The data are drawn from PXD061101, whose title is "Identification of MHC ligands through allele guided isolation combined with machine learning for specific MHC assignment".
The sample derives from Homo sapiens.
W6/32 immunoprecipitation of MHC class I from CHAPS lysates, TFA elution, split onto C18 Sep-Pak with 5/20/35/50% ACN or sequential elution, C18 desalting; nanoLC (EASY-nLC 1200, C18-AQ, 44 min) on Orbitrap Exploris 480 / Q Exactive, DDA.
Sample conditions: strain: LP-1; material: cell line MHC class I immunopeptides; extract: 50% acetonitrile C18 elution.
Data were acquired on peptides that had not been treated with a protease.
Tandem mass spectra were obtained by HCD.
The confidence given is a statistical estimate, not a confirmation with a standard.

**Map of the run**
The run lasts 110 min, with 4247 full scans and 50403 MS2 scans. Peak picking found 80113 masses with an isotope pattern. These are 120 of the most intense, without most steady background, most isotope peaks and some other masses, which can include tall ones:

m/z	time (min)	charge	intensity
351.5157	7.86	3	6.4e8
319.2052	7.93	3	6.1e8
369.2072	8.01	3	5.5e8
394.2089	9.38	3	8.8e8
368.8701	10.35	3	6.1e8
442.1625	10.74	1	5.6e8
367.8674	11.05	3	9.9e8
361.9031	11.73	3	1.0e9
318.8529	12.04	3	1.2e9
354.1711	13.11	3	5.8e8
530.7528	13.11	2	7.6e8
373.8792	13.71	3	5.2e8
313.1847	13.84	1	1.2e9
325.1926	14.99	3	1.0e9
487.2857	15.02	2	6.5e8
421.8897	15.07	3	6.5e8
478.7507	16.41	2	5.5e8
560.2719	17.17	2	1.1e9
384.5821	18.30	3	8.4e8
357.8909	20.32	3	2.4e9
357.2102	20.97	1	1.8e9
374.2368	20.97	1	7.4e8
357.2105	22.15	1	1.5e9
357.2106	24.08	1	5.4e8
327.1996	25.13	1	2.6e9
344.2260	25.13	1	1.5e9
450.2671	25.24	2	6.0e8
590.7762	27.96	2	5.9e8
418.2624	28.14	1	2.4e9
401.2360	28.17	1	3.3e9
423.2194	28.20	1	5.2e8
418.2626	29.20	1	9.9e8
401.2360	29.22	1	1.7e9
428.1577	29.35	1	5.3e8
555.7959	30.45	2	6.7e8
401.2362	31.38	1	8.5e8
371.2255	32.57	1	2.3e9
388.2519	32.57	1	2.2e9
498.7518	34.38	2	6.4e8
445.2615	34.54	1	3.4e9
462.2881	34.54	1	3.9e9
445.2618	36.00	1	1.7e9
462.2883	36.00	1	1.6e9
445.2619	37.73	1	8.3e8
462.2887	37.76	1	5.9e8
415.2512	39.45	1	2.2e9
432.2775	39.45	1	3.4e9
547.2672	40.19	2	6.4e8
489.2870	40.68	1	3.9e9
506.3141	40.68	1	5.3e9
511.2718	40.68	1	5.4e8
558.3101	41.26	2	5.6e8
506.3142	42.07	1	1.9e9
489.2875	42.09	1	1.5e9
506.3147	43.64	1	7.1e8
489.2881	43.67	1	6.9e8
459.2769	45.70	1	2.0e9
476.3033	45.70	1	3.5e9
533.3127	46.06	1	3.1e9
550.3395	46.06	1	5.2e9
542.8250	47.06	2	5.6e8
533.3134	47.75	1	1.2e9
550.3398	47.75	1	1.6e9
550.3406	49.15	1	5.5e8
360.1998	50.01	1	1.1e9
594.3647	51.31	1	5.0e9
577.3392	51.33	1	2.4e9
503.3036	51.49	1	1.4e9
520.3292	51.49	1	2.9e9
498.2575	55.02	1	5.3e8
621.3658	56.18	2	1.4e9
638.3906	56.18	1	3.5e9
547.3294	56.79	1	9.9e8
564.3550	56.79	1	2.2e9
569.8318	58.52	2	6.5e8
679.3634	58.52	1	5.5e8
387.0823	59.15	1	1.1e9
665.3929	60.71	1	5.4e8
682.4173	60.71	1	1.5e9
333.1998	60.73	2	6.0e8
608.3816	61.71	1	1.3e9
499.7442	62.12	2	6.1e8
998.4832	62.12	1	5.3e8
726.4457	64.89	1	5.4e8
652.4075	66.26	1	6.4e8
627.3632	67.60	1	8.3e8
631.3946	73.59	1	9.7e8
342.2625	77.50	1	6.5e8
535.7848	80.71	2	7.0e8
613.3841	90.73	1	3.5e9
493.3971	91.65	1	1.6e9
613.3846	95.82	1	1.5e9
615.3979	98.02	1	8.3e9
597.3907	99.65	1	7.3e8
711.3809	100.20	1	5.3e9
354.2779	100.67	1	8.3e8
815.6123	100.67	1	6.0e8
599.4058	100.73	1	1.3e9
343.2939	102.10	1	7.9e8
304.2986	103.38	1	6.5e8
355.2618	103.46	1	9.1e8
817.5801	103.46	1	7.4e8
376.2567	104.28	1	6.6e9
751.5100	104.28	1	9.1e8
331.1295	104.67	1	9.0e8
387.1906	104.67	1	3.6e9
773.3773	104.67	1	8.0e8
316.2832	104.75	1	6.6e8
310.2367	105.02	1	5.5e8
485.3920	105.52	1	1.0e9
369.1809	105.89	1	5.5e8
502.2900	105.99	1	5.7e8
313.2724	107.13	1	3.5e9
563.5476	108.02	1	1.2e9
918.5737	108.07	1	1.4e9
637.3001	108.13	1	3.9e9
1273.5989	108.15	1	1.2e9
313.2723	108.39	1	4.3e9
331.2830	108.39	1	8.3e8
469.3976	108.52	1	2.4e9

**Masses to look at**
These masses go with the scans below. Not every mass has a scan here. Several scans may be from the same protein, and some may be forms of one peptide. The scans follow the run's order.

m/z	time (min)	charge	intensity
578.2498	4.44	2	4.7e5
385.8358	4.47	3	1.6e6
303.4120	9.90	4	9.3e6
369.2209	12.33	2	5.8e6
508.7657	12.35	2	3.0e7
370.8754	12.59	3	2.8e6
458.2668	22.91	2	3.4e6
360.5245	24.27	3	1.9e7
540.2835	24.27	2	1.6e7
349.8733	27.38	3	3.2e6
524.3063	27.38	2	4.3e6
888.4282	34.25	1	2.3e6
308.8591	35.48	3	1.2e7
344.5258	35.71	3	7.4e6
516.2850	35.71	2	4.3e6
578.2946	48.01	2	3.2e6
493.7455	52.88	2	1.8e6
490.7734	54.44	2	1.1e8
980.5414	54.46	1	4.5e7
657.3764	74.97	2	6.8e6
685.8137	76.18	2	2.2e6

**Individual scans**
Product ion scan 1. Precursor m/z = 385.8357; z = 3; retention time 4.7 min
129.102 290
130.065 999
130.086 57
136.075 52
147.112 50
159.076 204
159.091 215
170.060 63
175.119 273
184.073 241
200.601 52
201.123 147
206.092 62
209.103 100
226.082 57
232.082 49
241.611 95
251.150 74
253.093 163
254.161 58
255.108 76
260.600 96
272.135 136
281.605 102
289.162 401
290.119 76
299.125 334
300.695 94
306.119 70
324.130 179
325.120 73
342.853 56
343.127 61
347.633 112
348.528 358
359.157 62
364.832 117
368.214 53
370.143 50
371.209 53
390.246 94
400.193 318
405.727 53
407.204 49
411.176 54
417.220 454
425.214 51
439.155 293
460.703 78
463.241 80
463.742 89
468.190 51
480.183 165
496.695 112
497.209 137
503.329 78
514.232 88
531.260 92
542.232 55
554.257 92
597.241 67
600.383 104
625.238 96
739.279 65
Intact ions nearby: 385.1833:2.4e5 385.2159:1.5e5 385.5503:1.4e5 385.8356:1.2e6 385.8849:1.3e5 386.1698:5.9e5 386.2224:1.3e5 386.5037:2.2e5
Peak identities:
  175.119 y1 +R
  289.162 y2 +N
  417.220 y3 +Q
  531.260 y4 +N
  324.130 b3 +DAH
  439.155 b4 +D
  625.238 b5 +W
  739.279 b6 +N
  370.143 b6++
  272.135 y2-NH3
  400.193 y3-NH3
  200.601 y3-NH3++
  514.232 y4-NH3
  306.119 b3-H2O
  159.076 a2
  597.241 a5
  159.091 immonium W
Match: DAHDWNQNR [0.99]
Probable co-eluting peptide: HLSSEPLSRK (3+, m/z 385.22): y1 147.112, b2 251.150, y3 390.246, b4 425.214, y4 503.329, b5 554.257, y5 600.383

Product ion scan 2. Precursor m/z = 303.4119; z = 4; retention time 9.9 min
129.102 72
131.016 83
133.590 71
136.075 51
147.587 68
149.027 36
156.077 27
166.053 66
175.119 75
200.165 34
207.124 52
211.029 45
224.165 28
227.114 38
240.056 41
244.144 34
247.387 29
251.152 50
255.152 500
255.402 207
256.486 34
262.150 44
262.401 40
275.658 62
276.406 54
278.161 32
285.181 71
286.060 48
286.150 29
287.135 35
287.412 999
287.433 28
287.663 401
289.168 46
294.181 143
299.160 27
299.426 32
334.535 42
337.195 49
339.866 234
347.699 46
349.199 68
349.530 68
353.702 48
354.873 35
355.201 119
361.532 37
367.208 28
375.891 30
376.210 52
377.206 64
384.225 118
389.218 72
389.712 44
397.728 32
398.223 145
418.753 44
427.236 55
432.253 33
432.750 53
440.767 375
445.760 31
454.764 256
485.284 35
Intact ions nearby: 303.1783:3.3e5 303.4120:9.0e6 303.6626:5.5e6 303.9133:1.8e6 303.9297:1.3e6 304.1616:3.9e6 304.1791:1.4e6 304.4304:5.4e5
Peak identities:
  166.053 y1 +M(ox)
  147.587 b2++ +HR
  347.699 b5++ +FPR
  398.223 b6++ +T
  454.764 b7++ +I
  349.199 b8+++ +H
  389.218 b6-H2O++
  389.712 b6-NH3++
  445.760 b7-H2O++
  287.412 precursor-CH4SO++++
  287.663 precursor-CH4SO++++ isotope
  349.530 b8+++ isotope
Match: HRFPRTIHM(ox) [0.90]

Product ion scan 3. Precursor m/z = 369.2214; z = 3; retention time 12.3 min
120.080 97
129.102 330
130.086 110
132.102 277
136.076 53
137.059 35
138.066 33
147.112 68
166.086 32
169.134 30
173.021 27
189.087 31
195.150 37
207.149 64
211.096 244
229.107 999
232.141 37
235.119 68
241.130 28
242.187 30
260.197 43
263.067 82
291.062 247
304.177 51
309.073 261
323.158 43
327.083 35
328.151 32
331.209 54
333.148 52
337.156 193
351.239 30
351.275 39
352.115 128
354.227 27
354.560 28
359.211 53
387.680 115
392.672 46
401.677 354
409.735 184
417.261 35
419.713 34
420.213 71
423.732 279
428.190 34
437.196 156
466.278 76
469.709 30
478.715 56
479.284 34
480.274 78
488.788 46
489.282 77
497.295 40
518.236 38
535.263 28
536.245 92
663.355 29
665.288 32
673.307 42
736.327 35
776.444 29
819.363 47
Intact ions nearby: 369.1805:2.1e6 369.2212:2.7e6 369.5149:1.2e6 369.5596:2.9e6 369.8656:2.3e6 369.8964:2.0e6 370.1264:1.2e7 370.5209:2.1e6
Peak identities:
  147.112 y1 +K
  260.197 y2 +I
  304.177 b2 +RF
  417.261 b3 +I
  359.211 b6++ +SGR
  423.732 b7++ +E
  480.274 b8++ +I
  129.102 y1-H2O
  130.086 y1-NH3
  242.187 y2-H2O
  120.080 immonium F
Match: RFISGREIK [0.90]

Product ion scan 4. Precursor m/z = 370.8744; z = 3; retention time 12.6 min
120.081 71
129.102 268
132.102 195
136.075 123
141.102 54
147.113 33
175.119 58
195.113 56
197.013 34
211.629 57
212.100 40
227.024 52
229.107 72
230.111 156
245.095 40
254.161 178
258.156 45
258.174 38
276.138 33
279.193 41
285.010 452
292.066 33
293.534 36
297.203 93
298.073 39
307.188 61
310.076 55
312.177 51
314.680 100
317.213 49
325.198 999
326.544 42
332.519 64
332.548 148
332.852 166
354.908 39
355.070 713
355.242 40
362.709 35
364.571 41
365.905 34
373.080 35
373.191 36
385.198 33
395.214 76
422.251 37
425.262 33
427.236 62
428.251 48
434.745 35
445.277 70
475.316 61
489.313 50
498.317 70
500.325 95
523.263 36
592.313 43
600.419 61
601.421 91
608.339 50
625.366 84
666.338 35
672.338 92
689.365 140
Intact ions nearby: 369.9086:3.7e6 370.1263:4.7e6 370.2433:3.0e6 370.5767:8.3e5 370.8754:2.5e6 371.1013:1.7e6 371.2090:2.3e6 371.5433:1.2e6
Peak identities:
  132.102 y1 +L
  445.277 y4 +KGQ
  592.313 y5 +M(ox)
  689.365 y6 +P
  254.161 b2 +RP
  325.198 b3 +A
  422.251 b4 +P
  211.629 b4++
  666.338 b6 +PM(ox)
  428.251 y4-NH3
  625.366 y6-CH4SO
  672.338 y6-NH3
  385.198 y7-NH3++
  307.188 b3-H2O
  297.203 a3
  373.191 internal-PM(ox)K
Match: RPAPPM(ox)KGQL [0.99]

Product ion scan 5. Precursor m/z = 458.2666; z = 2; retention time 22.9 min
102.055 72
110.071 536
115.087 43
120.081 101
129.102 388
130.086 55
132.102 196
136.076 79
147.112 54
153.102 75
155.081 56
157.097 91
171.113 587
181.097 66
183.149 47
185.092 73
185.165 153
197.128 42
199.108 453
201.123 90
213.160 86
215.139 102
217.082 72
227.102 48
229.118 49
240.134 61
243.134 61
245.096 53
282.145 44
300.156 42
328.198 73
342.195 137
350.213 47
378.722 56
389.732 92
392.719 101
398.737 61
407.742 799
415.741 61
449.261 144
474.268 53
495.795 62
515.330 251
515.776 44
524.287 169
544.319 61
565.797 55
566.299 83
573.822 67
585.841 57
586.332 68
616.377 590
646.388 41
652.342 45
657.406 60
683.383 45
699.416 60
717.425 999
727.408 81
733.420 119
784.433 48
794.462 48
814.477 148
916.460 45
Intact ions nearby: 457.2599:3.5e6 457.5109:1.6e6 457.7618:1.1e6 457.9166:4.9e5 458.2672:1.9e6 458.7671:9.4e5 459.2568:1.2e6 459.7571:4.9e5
Peak identities:
  132.102 y1 +L
  515.330 y5
  616.377 y6 +T
  717.425 y7 +T
  814.477 y8 +P
  407.742 y8++
  199.108 b2 +TP
  300.156 b3 +T
  784.433 b8
  392.719 b8++
  213.160 y2-H2O
  699.416 y7-H2O
  350.213 y7-H2O++
  398.737 y8-H2O++
  181.097 b2-H2O
  282.145 b3-H2O
  171.113 a2
  449.261 precursor-H2O++
Match: TPTTGRAVL [0.95]

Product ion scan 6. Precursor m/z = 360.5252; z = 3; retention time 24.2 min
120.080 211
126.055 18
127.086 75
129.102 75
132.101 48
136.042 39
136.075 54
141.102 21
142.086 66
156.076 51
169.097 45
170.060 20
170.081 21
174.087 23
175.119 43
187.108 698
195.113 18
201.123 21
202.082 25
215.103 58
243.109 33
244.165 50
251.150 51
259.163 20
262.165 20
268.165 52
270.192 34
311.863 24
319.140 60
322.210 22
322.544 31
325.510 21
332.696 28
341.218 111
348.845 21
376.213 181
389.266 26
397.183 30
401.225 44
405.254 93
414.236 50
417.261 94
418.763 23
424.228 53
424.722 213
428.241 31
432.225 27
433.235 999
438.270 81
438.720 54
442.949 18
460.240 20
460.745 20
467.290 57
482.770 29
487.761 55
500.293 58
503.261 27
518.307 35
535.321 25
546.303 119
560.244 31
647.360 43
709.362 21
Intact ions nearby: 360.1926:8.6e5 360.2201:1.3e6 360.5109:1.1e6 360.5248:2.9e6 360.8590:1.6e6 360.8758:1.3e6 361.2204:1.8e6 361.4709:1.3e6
Peak identities:
  175.119 y1 +R
  259.163 y4++ +VRS
  332.696 y5++ +F
  376.213 y6++ +S
  433.235 y7++ +N
  482.770 y8++ +V
  215.103 b2 +DV
  401.225 y3-NH3
  500.293 y4-NH3
  647.360 y5-NH3
  424.228 y7-H2O++
  424.722 y7-NH3++
  187.108 a2
  174.087 internal-NS-CO
  202.082 internal-NS
  120.080 immonium F
Match: DVNSFVRSR [0.99]

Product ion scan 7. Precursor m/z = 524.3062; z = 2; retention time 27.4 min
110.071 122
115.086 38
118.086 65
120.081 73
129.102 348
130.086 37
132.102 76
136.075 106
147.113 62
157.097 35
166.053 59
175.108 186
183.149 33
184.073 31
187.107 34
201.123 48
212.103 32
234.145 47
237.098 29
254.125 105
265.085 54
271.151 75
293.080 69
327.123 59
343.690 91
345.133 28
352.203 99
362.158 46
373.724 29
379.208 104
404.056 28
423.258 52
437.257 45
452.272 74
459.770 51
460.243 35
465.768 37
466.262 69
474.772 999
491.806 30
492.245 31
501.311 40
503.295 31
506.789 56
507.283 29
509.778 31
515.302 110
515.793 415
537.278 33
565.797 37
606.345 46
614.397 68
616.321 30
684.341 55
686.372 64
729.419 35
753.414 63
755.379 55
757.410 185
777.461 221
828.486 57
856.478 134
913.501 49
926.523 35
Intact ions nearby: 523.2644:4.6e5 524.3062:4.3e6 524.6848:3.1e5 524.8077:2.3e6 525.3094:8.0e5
Peak identities:
  118.086 y1 +V
  175.108 y2 +G
  501.311 y5 +RAV
  614.397 y6 +I
  777.461 y7 +Y
  271.151 b2 +NR
  352.203 b5++ +YIR
  437.257 b7++ +AV
  465.768 b8++ +G
  157.097 y2-H2O
  254.125 b2-NH3
  686.372 b5-NH3
  343.690 b5-NH3++
  757.410 b6-NH3
  379.208 b6-NH3++
  856.478 b7-NH3
  913.501 b8-NH3
  515.302 precursor-H2O++
  515.793 precursor-NH3++
  136.075 immonium Y
Match: NRYIRAVGV [0.99]

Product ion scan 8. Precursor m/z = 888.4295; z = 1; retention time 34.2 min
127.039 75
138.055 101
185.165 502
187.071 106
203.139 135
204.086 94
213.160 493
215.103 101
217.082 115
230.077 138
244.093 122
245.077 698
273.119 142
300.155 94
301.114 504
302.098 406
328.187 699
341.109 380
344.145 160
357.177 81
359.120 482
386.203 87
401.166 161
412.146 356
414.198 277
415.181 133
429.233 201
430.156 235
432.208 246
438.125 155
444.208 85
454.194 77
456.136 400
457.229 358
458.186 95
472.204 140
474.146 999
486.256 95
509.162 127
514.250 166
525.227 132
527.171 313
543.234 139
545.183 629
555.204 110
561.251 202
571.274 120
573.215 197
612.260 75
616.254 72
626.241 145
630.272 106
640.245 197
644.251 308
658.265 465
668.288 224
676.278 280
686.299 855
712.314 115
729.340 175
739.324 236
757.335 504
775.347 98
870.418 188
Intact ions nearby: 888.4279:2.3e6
Peak identities:
  203.139 y2 +AL
  432.208 y5 +GGD
  561.251 y6 +E
  676.278 y7 +D
  775.347 y8 +V
  213.160 b2 +IV
  328.187 b3 +D
  457.229 b4 +E
  514.250 b5 +G
  571.274 b6 +G
  686.299 b7 +D
  757.335 b8 +A
  300.155 y3-H2O
  357.177 y4-H2O
  414.198 y5-H2O
  658.265 y7-H2O
  668.288 b7-H2O
  739.324 b8-H2O
  185.165 a2
  429.233 a4
  486.256 a5
  729.340 a8
  870.418 precursor-H2O
  230.077 internal-GGD
  244.093 internal-EGG
  301.114 internal-GGDA
  302.098 internal-DEG
  344.145 internal-VDE
  359.120 internal-DEGG
  401.166 internal-VDEG
Match: IVDEGGDAL [0.99]

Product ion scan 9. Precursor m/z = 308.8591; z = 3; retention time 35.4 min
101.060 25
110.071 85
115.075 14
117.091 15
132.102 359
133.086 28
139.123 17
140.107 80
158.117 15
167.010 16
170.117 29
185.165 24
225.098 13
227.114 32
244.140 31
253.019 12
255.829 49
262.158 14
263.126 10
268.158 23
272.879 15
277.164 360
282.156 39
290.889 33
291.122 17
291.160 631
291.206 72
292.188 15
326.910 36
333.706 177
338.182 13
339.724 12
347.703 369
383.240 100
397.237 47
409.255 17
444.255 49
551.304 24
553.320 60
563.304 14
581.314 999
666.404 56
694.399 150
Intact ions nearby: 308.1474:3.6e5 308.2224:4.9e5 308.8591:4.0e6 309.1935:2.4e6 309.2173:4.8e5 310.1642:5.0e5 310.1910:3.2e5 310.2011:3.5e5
Peak identities:
  132.102 y1 +L
  244.140 b2 +SR
  444.255 b4 +IS
  581.314 b5 +H
  291.160 b5++
  694.399 b6 +L
  347.703 b6++
  397.237 b7++ +V
  227.114 b2-NH3
  563.304 b5-H2O
  282.156 b5-H2O++
  553.320 a5
  666.404 a6
  225.098 internal-SH
  338.182 internal-ISH
  110.071 immonium H
Match: SRISHLVL [0.99]

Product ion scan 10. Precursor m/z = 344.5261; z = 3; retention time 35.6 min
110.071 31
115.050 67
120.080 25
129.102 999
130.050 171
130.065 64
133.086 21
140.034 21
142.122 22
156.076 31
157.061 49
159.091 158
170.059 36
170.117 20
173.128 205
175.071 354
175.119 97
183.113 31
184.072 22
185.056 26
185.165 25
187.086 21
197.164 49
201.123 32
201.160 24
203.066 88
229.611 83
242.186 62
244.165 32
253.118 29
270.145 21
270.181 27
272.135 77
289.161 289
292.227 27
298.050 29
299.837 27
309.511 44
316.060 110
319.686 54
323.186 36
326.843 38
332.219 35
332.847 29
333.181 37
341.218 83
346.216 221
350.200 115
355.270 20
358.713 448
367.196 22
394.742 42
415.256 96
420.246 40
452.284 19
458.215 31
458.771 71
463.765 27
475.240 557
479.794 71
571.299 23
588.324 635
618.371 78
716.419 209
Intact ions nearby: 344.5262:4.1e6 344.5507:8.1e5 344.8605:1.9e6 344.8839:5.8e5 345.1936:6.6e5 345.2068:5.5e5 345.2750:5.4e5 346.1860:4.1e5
Peak identities:
  175.119 y1 +R
  289.161 y2 +N
  475.240 y3 +W
  588.324 y4 +I
  716.419 y5 +K
  358.713 y5++
  415.256 y6++ +I
  458.771 y7++ +S
  203.066 b2 +DS
  272.135 y2-NH3
  458.215 y3-NH3
  229.611 y3-NH3++
  571.299 y4-NH3
  350.200 y5-NH3++
  185.056 b2-H2O
  175.071 a2
  173.128 internal-SI-CO
  183.113 internal-SI-H2O
  201.123 internal-SI
  242.186 internal-IK
  355.270 internal-IKI
  159.091 immonium W
Match: DSIKIWNR [0.99]

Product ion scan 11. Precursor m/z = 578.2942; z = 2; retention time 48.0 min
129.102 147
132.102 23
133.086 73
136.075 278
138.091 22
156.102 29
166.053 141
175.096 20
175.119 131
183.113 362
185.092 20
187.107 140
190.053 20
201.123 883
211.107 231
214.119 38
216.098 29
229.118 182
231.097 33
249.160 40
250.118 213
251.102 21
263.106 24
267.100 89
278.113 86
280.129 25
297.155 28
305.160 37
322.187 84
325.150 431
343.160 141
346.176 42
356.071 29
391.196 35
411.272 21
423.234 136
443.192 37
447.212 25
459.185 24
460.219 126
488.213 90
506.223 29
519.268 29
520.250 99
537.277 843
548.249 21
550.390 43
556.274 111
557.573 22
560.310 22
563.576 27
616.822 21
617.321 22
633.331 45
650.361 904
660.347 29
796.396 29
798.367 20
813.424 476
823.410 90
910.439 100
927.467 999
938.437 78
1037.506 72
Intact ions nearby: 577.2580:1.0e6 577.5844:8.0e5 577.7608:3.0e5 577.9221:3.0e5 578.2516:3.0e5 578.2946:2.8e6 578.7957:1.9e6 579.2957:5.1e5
Peak identities:
  175.119 y1 +R
  322.187 y2 +F
  423.234 y3 +T
  537.277 y4 +N
  650.361 y5 +I
  813.424 y6 +Y
  927.467 y7 +N
  229.118 b2 +EV
  343.160 b3 +N
  506.223 b4 +Y
  305.160 y2-NH3
  519.268 y4-H2O
  520.250 y4-NH3
  633.331 y5-NH3
  796.396 y6-NH3
  910.439 y7-NH3
  211.107 b2-H2O
  325.150 b3-H2O
  488.213 b4-H2O
  201.123 a2
  214.119 internal-VN
  216.098 internal-NT
  250.118 internal-NY-CO
  278.113 internal-NY
  391.196 internal-NYI
  136.075 immonium Y
Match: EVNYINTFR [0.99]

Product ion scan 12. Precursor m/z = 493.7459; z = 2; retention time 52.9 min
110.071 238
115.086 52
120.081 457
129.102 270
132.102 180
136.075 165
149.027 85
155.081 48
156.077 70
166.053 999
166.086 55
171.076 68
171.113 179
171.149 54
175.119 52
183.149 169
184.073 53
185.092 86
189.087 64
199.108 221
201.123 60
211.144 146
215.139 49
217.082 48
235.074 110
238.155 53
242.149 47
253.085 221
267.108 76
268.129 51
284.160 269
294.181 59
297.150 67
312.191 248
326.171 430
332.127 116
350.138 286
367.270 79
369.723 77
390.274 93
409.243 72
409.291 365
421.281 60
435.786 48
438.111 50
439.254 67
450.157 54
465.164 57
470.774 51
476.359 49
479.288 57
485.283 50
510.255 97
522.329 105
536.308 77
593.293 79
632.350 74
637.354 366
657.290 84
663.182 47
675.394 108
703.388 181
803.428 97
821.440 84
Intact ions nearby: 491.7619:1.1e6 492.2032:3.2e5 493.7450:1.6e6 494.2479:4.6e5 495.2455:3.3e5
Peak identities:
  166.053 y1 +M(ox)
  253.085 y2 +S
  350.138 y3 +P
  465.164 y4 +D
  199.108 b2 +TP
  312.191 b3 +L
  409.243 b4 +P
  522.329 b5 +I
  637.354 b6 +D
  821.440 b8 +PS
  189.087 y2-CH4SO
  235.074 y2-H2O
  332.127 y3-H2O
  657.290 y6-H2O
  294.181 b3-H2O
  803.428 b8-H2O
  171.113 a2
  326.171 internal-PID
  421.281 internal-PLPI
  439.254 internal-LPID
  510.255 internal-PIDPS
  536.308 internal-PLPID
Match: TPLPIDPSM(ox) [0.99]

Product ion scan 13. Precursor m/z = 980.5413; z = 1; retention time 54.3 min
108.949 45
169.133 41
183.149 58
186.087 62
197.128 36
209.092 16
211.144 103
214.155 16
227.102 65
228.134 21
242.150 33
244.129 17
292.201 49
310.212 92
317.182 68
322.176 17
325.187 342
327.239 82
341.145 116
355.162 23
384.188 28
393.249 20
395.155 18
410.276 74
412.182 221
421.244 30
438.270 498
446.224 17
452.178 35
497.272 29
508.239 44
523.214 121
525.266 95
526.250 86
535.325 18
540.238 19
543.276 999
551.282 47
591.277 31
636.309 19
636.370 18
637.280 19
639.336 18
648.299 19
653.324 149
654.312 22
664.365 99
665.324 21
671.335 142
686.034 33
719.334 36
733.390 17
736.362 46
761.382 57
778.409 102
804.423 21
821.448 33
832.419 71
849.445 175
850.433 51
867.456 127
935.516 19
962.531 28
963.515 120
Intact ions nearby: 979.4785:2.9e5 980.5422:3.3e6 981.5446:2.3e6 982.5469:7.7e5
Peak identities:
  317.182 y3 +NAL
  446.224 y4 +E
  543.276 y5 +P
  671.335 y6 +Q
  867.456 y8 +PV
  211.144 b2 +LP
  310.212 b3 +V
  438.270 b4 +Q
  535.325 b5 +P
  664.365 b6 +E
  778.409 b7 +N
  849.445 b8 +A
  525.266 y5-H2O
  526.250 y5-NH3
  653.324 y6-H2O
  654.312 y6-NH3
  850.433 y8-NH3
  421.244 b4-NH3
  761.382 b7-NH3
  832.419 b8-NH3
  183.149 a2
  410.276 a4
  636.370 a6
  821.448 a8
  962.531 precursor-H2O
  963.515 precursor-NH3
  169.133 internal-PV-CO
  186.087 internal-NA
  197.128 internal-PV
  209.092 internal-PE-H2O
  227.102 internal-PE
  228.134 internal-VQ
  325.187 internal-PVQ
  341.145 internal-PEN
  355.162 internal-QPE
  412.182 internal-PENA
  551.282 internal-PVQPE
  665.324 internal-PVQPEN
Match: LPVQPENAL [0.99]

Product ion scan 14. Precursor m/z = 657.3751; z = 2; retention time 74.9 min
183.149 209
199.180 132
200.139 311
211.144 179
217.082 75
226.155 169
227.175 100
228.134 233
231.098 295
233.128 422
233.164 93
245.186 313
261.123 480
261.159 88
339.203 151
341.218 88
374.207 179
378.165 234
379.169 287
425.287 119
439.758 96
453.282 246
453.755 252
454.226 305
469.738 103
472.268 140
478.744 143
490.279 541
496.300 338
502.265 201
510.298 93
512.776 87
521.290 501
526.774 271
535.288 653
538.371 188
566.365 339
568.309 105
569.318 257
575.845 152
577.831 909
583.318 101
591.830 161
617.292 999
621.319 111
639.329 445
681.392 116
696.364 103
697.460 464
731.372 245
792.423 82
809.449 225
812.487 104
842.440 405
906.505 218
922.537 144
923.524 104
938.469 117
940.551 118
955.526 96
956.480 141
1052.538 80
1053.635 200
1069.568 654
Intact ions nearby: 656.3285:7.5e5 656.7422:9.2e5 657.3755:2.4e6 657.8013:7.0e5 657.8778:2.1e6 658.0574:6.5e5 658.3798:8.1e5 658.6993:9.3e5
Peak identities:
  245.186 y2 +IL
  697.460 y6
  812.487 y7 +D
  940.551 y8 +Q
  1053.635 y9 +L
  575.845 y10++ +P
  261.123 b2 +YP
  374.207 b3 +L
  502.265 b4 +Q
  617.292 b5 +D
  842.440 b7 +PK
  956.480 b8 +N
  478.744 b8++
  1069.568 b9 +L
  535.288 b9++
  591.830 b10++ +I
  227.175 y2-H2O
  922.537 y8-H2O
  923.524 y8-NH3
  938.469 b8-H2O
  469.738 b8-H2O++
  1052.538 b9-NH3
  526.774 b9-NH3++
  583.318 b10-NH3++
  233.128 a2
  183.149 internal-PL-CO
  200.139 internal-NL-CO
  211.144 internal-PL
  226.155 internal-PK
  228.134 internal-NL
  339.203 internal-PLQ
  341.218 internal-NLI
  453.282 internal-PKNL
  454.226 internal-PLQD
  566.365 internal-PKNLI
Match: YPLQDPKNLIL [0.99]

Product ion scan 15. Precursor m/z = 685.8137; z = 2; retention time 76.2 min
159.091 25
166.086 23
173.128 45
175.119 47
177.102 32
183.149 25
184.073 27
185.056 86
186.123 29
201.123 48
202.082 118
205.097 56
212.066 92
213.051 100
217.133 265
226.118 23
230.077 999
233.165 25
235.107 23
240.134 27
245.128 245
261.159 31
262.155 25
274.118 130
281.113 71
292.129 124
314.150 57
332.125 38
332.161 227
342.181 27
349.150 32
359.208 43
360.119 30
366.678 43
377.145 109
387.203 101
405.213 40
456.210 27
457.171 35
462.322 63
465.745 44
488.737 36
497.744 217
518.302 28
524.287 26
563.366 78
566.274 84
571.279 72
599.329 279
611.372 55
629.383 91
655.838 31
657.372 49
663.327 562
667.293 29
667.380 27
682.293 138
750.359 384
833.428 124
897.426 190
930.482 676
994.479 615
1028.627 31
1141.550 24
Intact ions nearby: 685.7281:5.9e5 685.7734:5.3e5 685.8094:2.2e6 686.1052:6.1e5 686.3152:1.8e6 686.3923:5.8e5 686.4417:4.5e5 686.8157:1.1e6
Peak identities:
  175.119 y1 +R
  566.274 y4 +PFM(ox)
  663.327 y5 +P
  750.359 y6 +S
  897.426 y7 +F
  994.479 y8 +P
  497.744 y8++
  1141.550 y9 +F
  571.279 y9++
  230.077 b2 +DN
  377.145 b3 +F
  599.329 y5-CH4SO
  366.678 y6-H2O++
  833.428 y7-CH4SO
  930.482 y8-CH4SO
  465.745 y8-CH4SO++
  488.737 y8-H2O++
  212.066 b2-H2O
  213.051 b2-NH3
  360.119 b3-NH3
  457.171 b4-NH3
  202.082 a2
  349.150 a3
  217.133 internal-FP-CO
  235.107 internal-FS
  245.128 internal-FP
  314.150 internal-PFS-H2O
  332.161 internal-PFS
  342.181 internal-PPF
Match: DNFPFSPPFM(ox)R [0.99]

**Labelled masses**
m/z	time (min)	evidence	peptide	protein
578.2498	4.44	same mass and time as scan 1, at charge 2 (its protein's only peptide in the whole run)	DAHDWNQNR	N4BP2L2 (rests on one peptide)
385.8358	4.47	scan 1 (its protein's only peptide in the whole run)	DAHDWNQNR	N4BP2L2 (rests on one peptide)
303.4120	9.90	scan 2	HRFPRTIHM(ox)	ACY1
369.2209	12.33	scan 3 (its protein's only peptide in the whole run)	RFISGREIK	PHF1 (rests on one peptide)
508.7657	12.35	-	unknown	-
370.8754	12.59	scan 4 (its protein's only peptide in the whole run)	RPAPPM(ox)KGQL	MRPL52 (rests on one peptide)
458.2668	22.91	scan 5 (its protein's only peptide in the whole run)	TPTTGRAVL	THUMPD3 (rests on one peptide)
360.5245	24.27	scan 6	DVNSFVRSR	NCAPD2
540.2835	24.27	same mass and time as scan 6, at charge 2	DVNSFVRSR	NCAPD2
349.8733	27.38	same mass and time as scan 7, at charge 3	NRYIRAVGV	ACY1
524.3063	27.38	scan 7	NRYIRAVGV	ACY1
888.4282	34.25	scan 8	IVDEGGDAL	PWP2
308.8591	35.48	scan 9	SRISHLVL	TOR1AIP1 (or a close relative)
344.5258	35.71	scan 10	DSIKIWNR	WDR3
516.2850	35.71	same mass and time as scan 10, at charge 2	DSIKIWNR	WDR3
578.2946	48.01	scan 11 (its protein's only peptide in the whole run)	EVNYINTFR	CCNE2 (rests on one peptide)
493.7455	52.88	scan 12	TPLPIDPSM(ox)	CDK11A (or a close relative)
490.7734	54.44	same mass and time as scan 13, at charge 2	LPVQPENAL	TOR1AIP1
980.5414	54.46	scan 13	LPVQPENAL	TOR1AIP1
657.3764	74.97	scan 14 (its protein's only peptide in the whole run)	YPLQDPKNLIL	RGS9 (rests on one peptide)
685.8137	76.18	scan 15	DNFPFSPPFM(ox)R	UBE2QL1

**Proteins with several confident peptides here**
- Scans 2 and 7: 2 peptides of Aminoacylase-1 (ACY1, Q03154). These scans cover residues 133-141 and 349-357 of its 408 residues.
- Scans 9 and 13: 2 peptides of Torsin-1A-interacting protein 1 (TOR1AIP1, Q5JTV8). These scans cover residues 562-577 of its 583 residues. 1 of the peptides could also come from a close relative.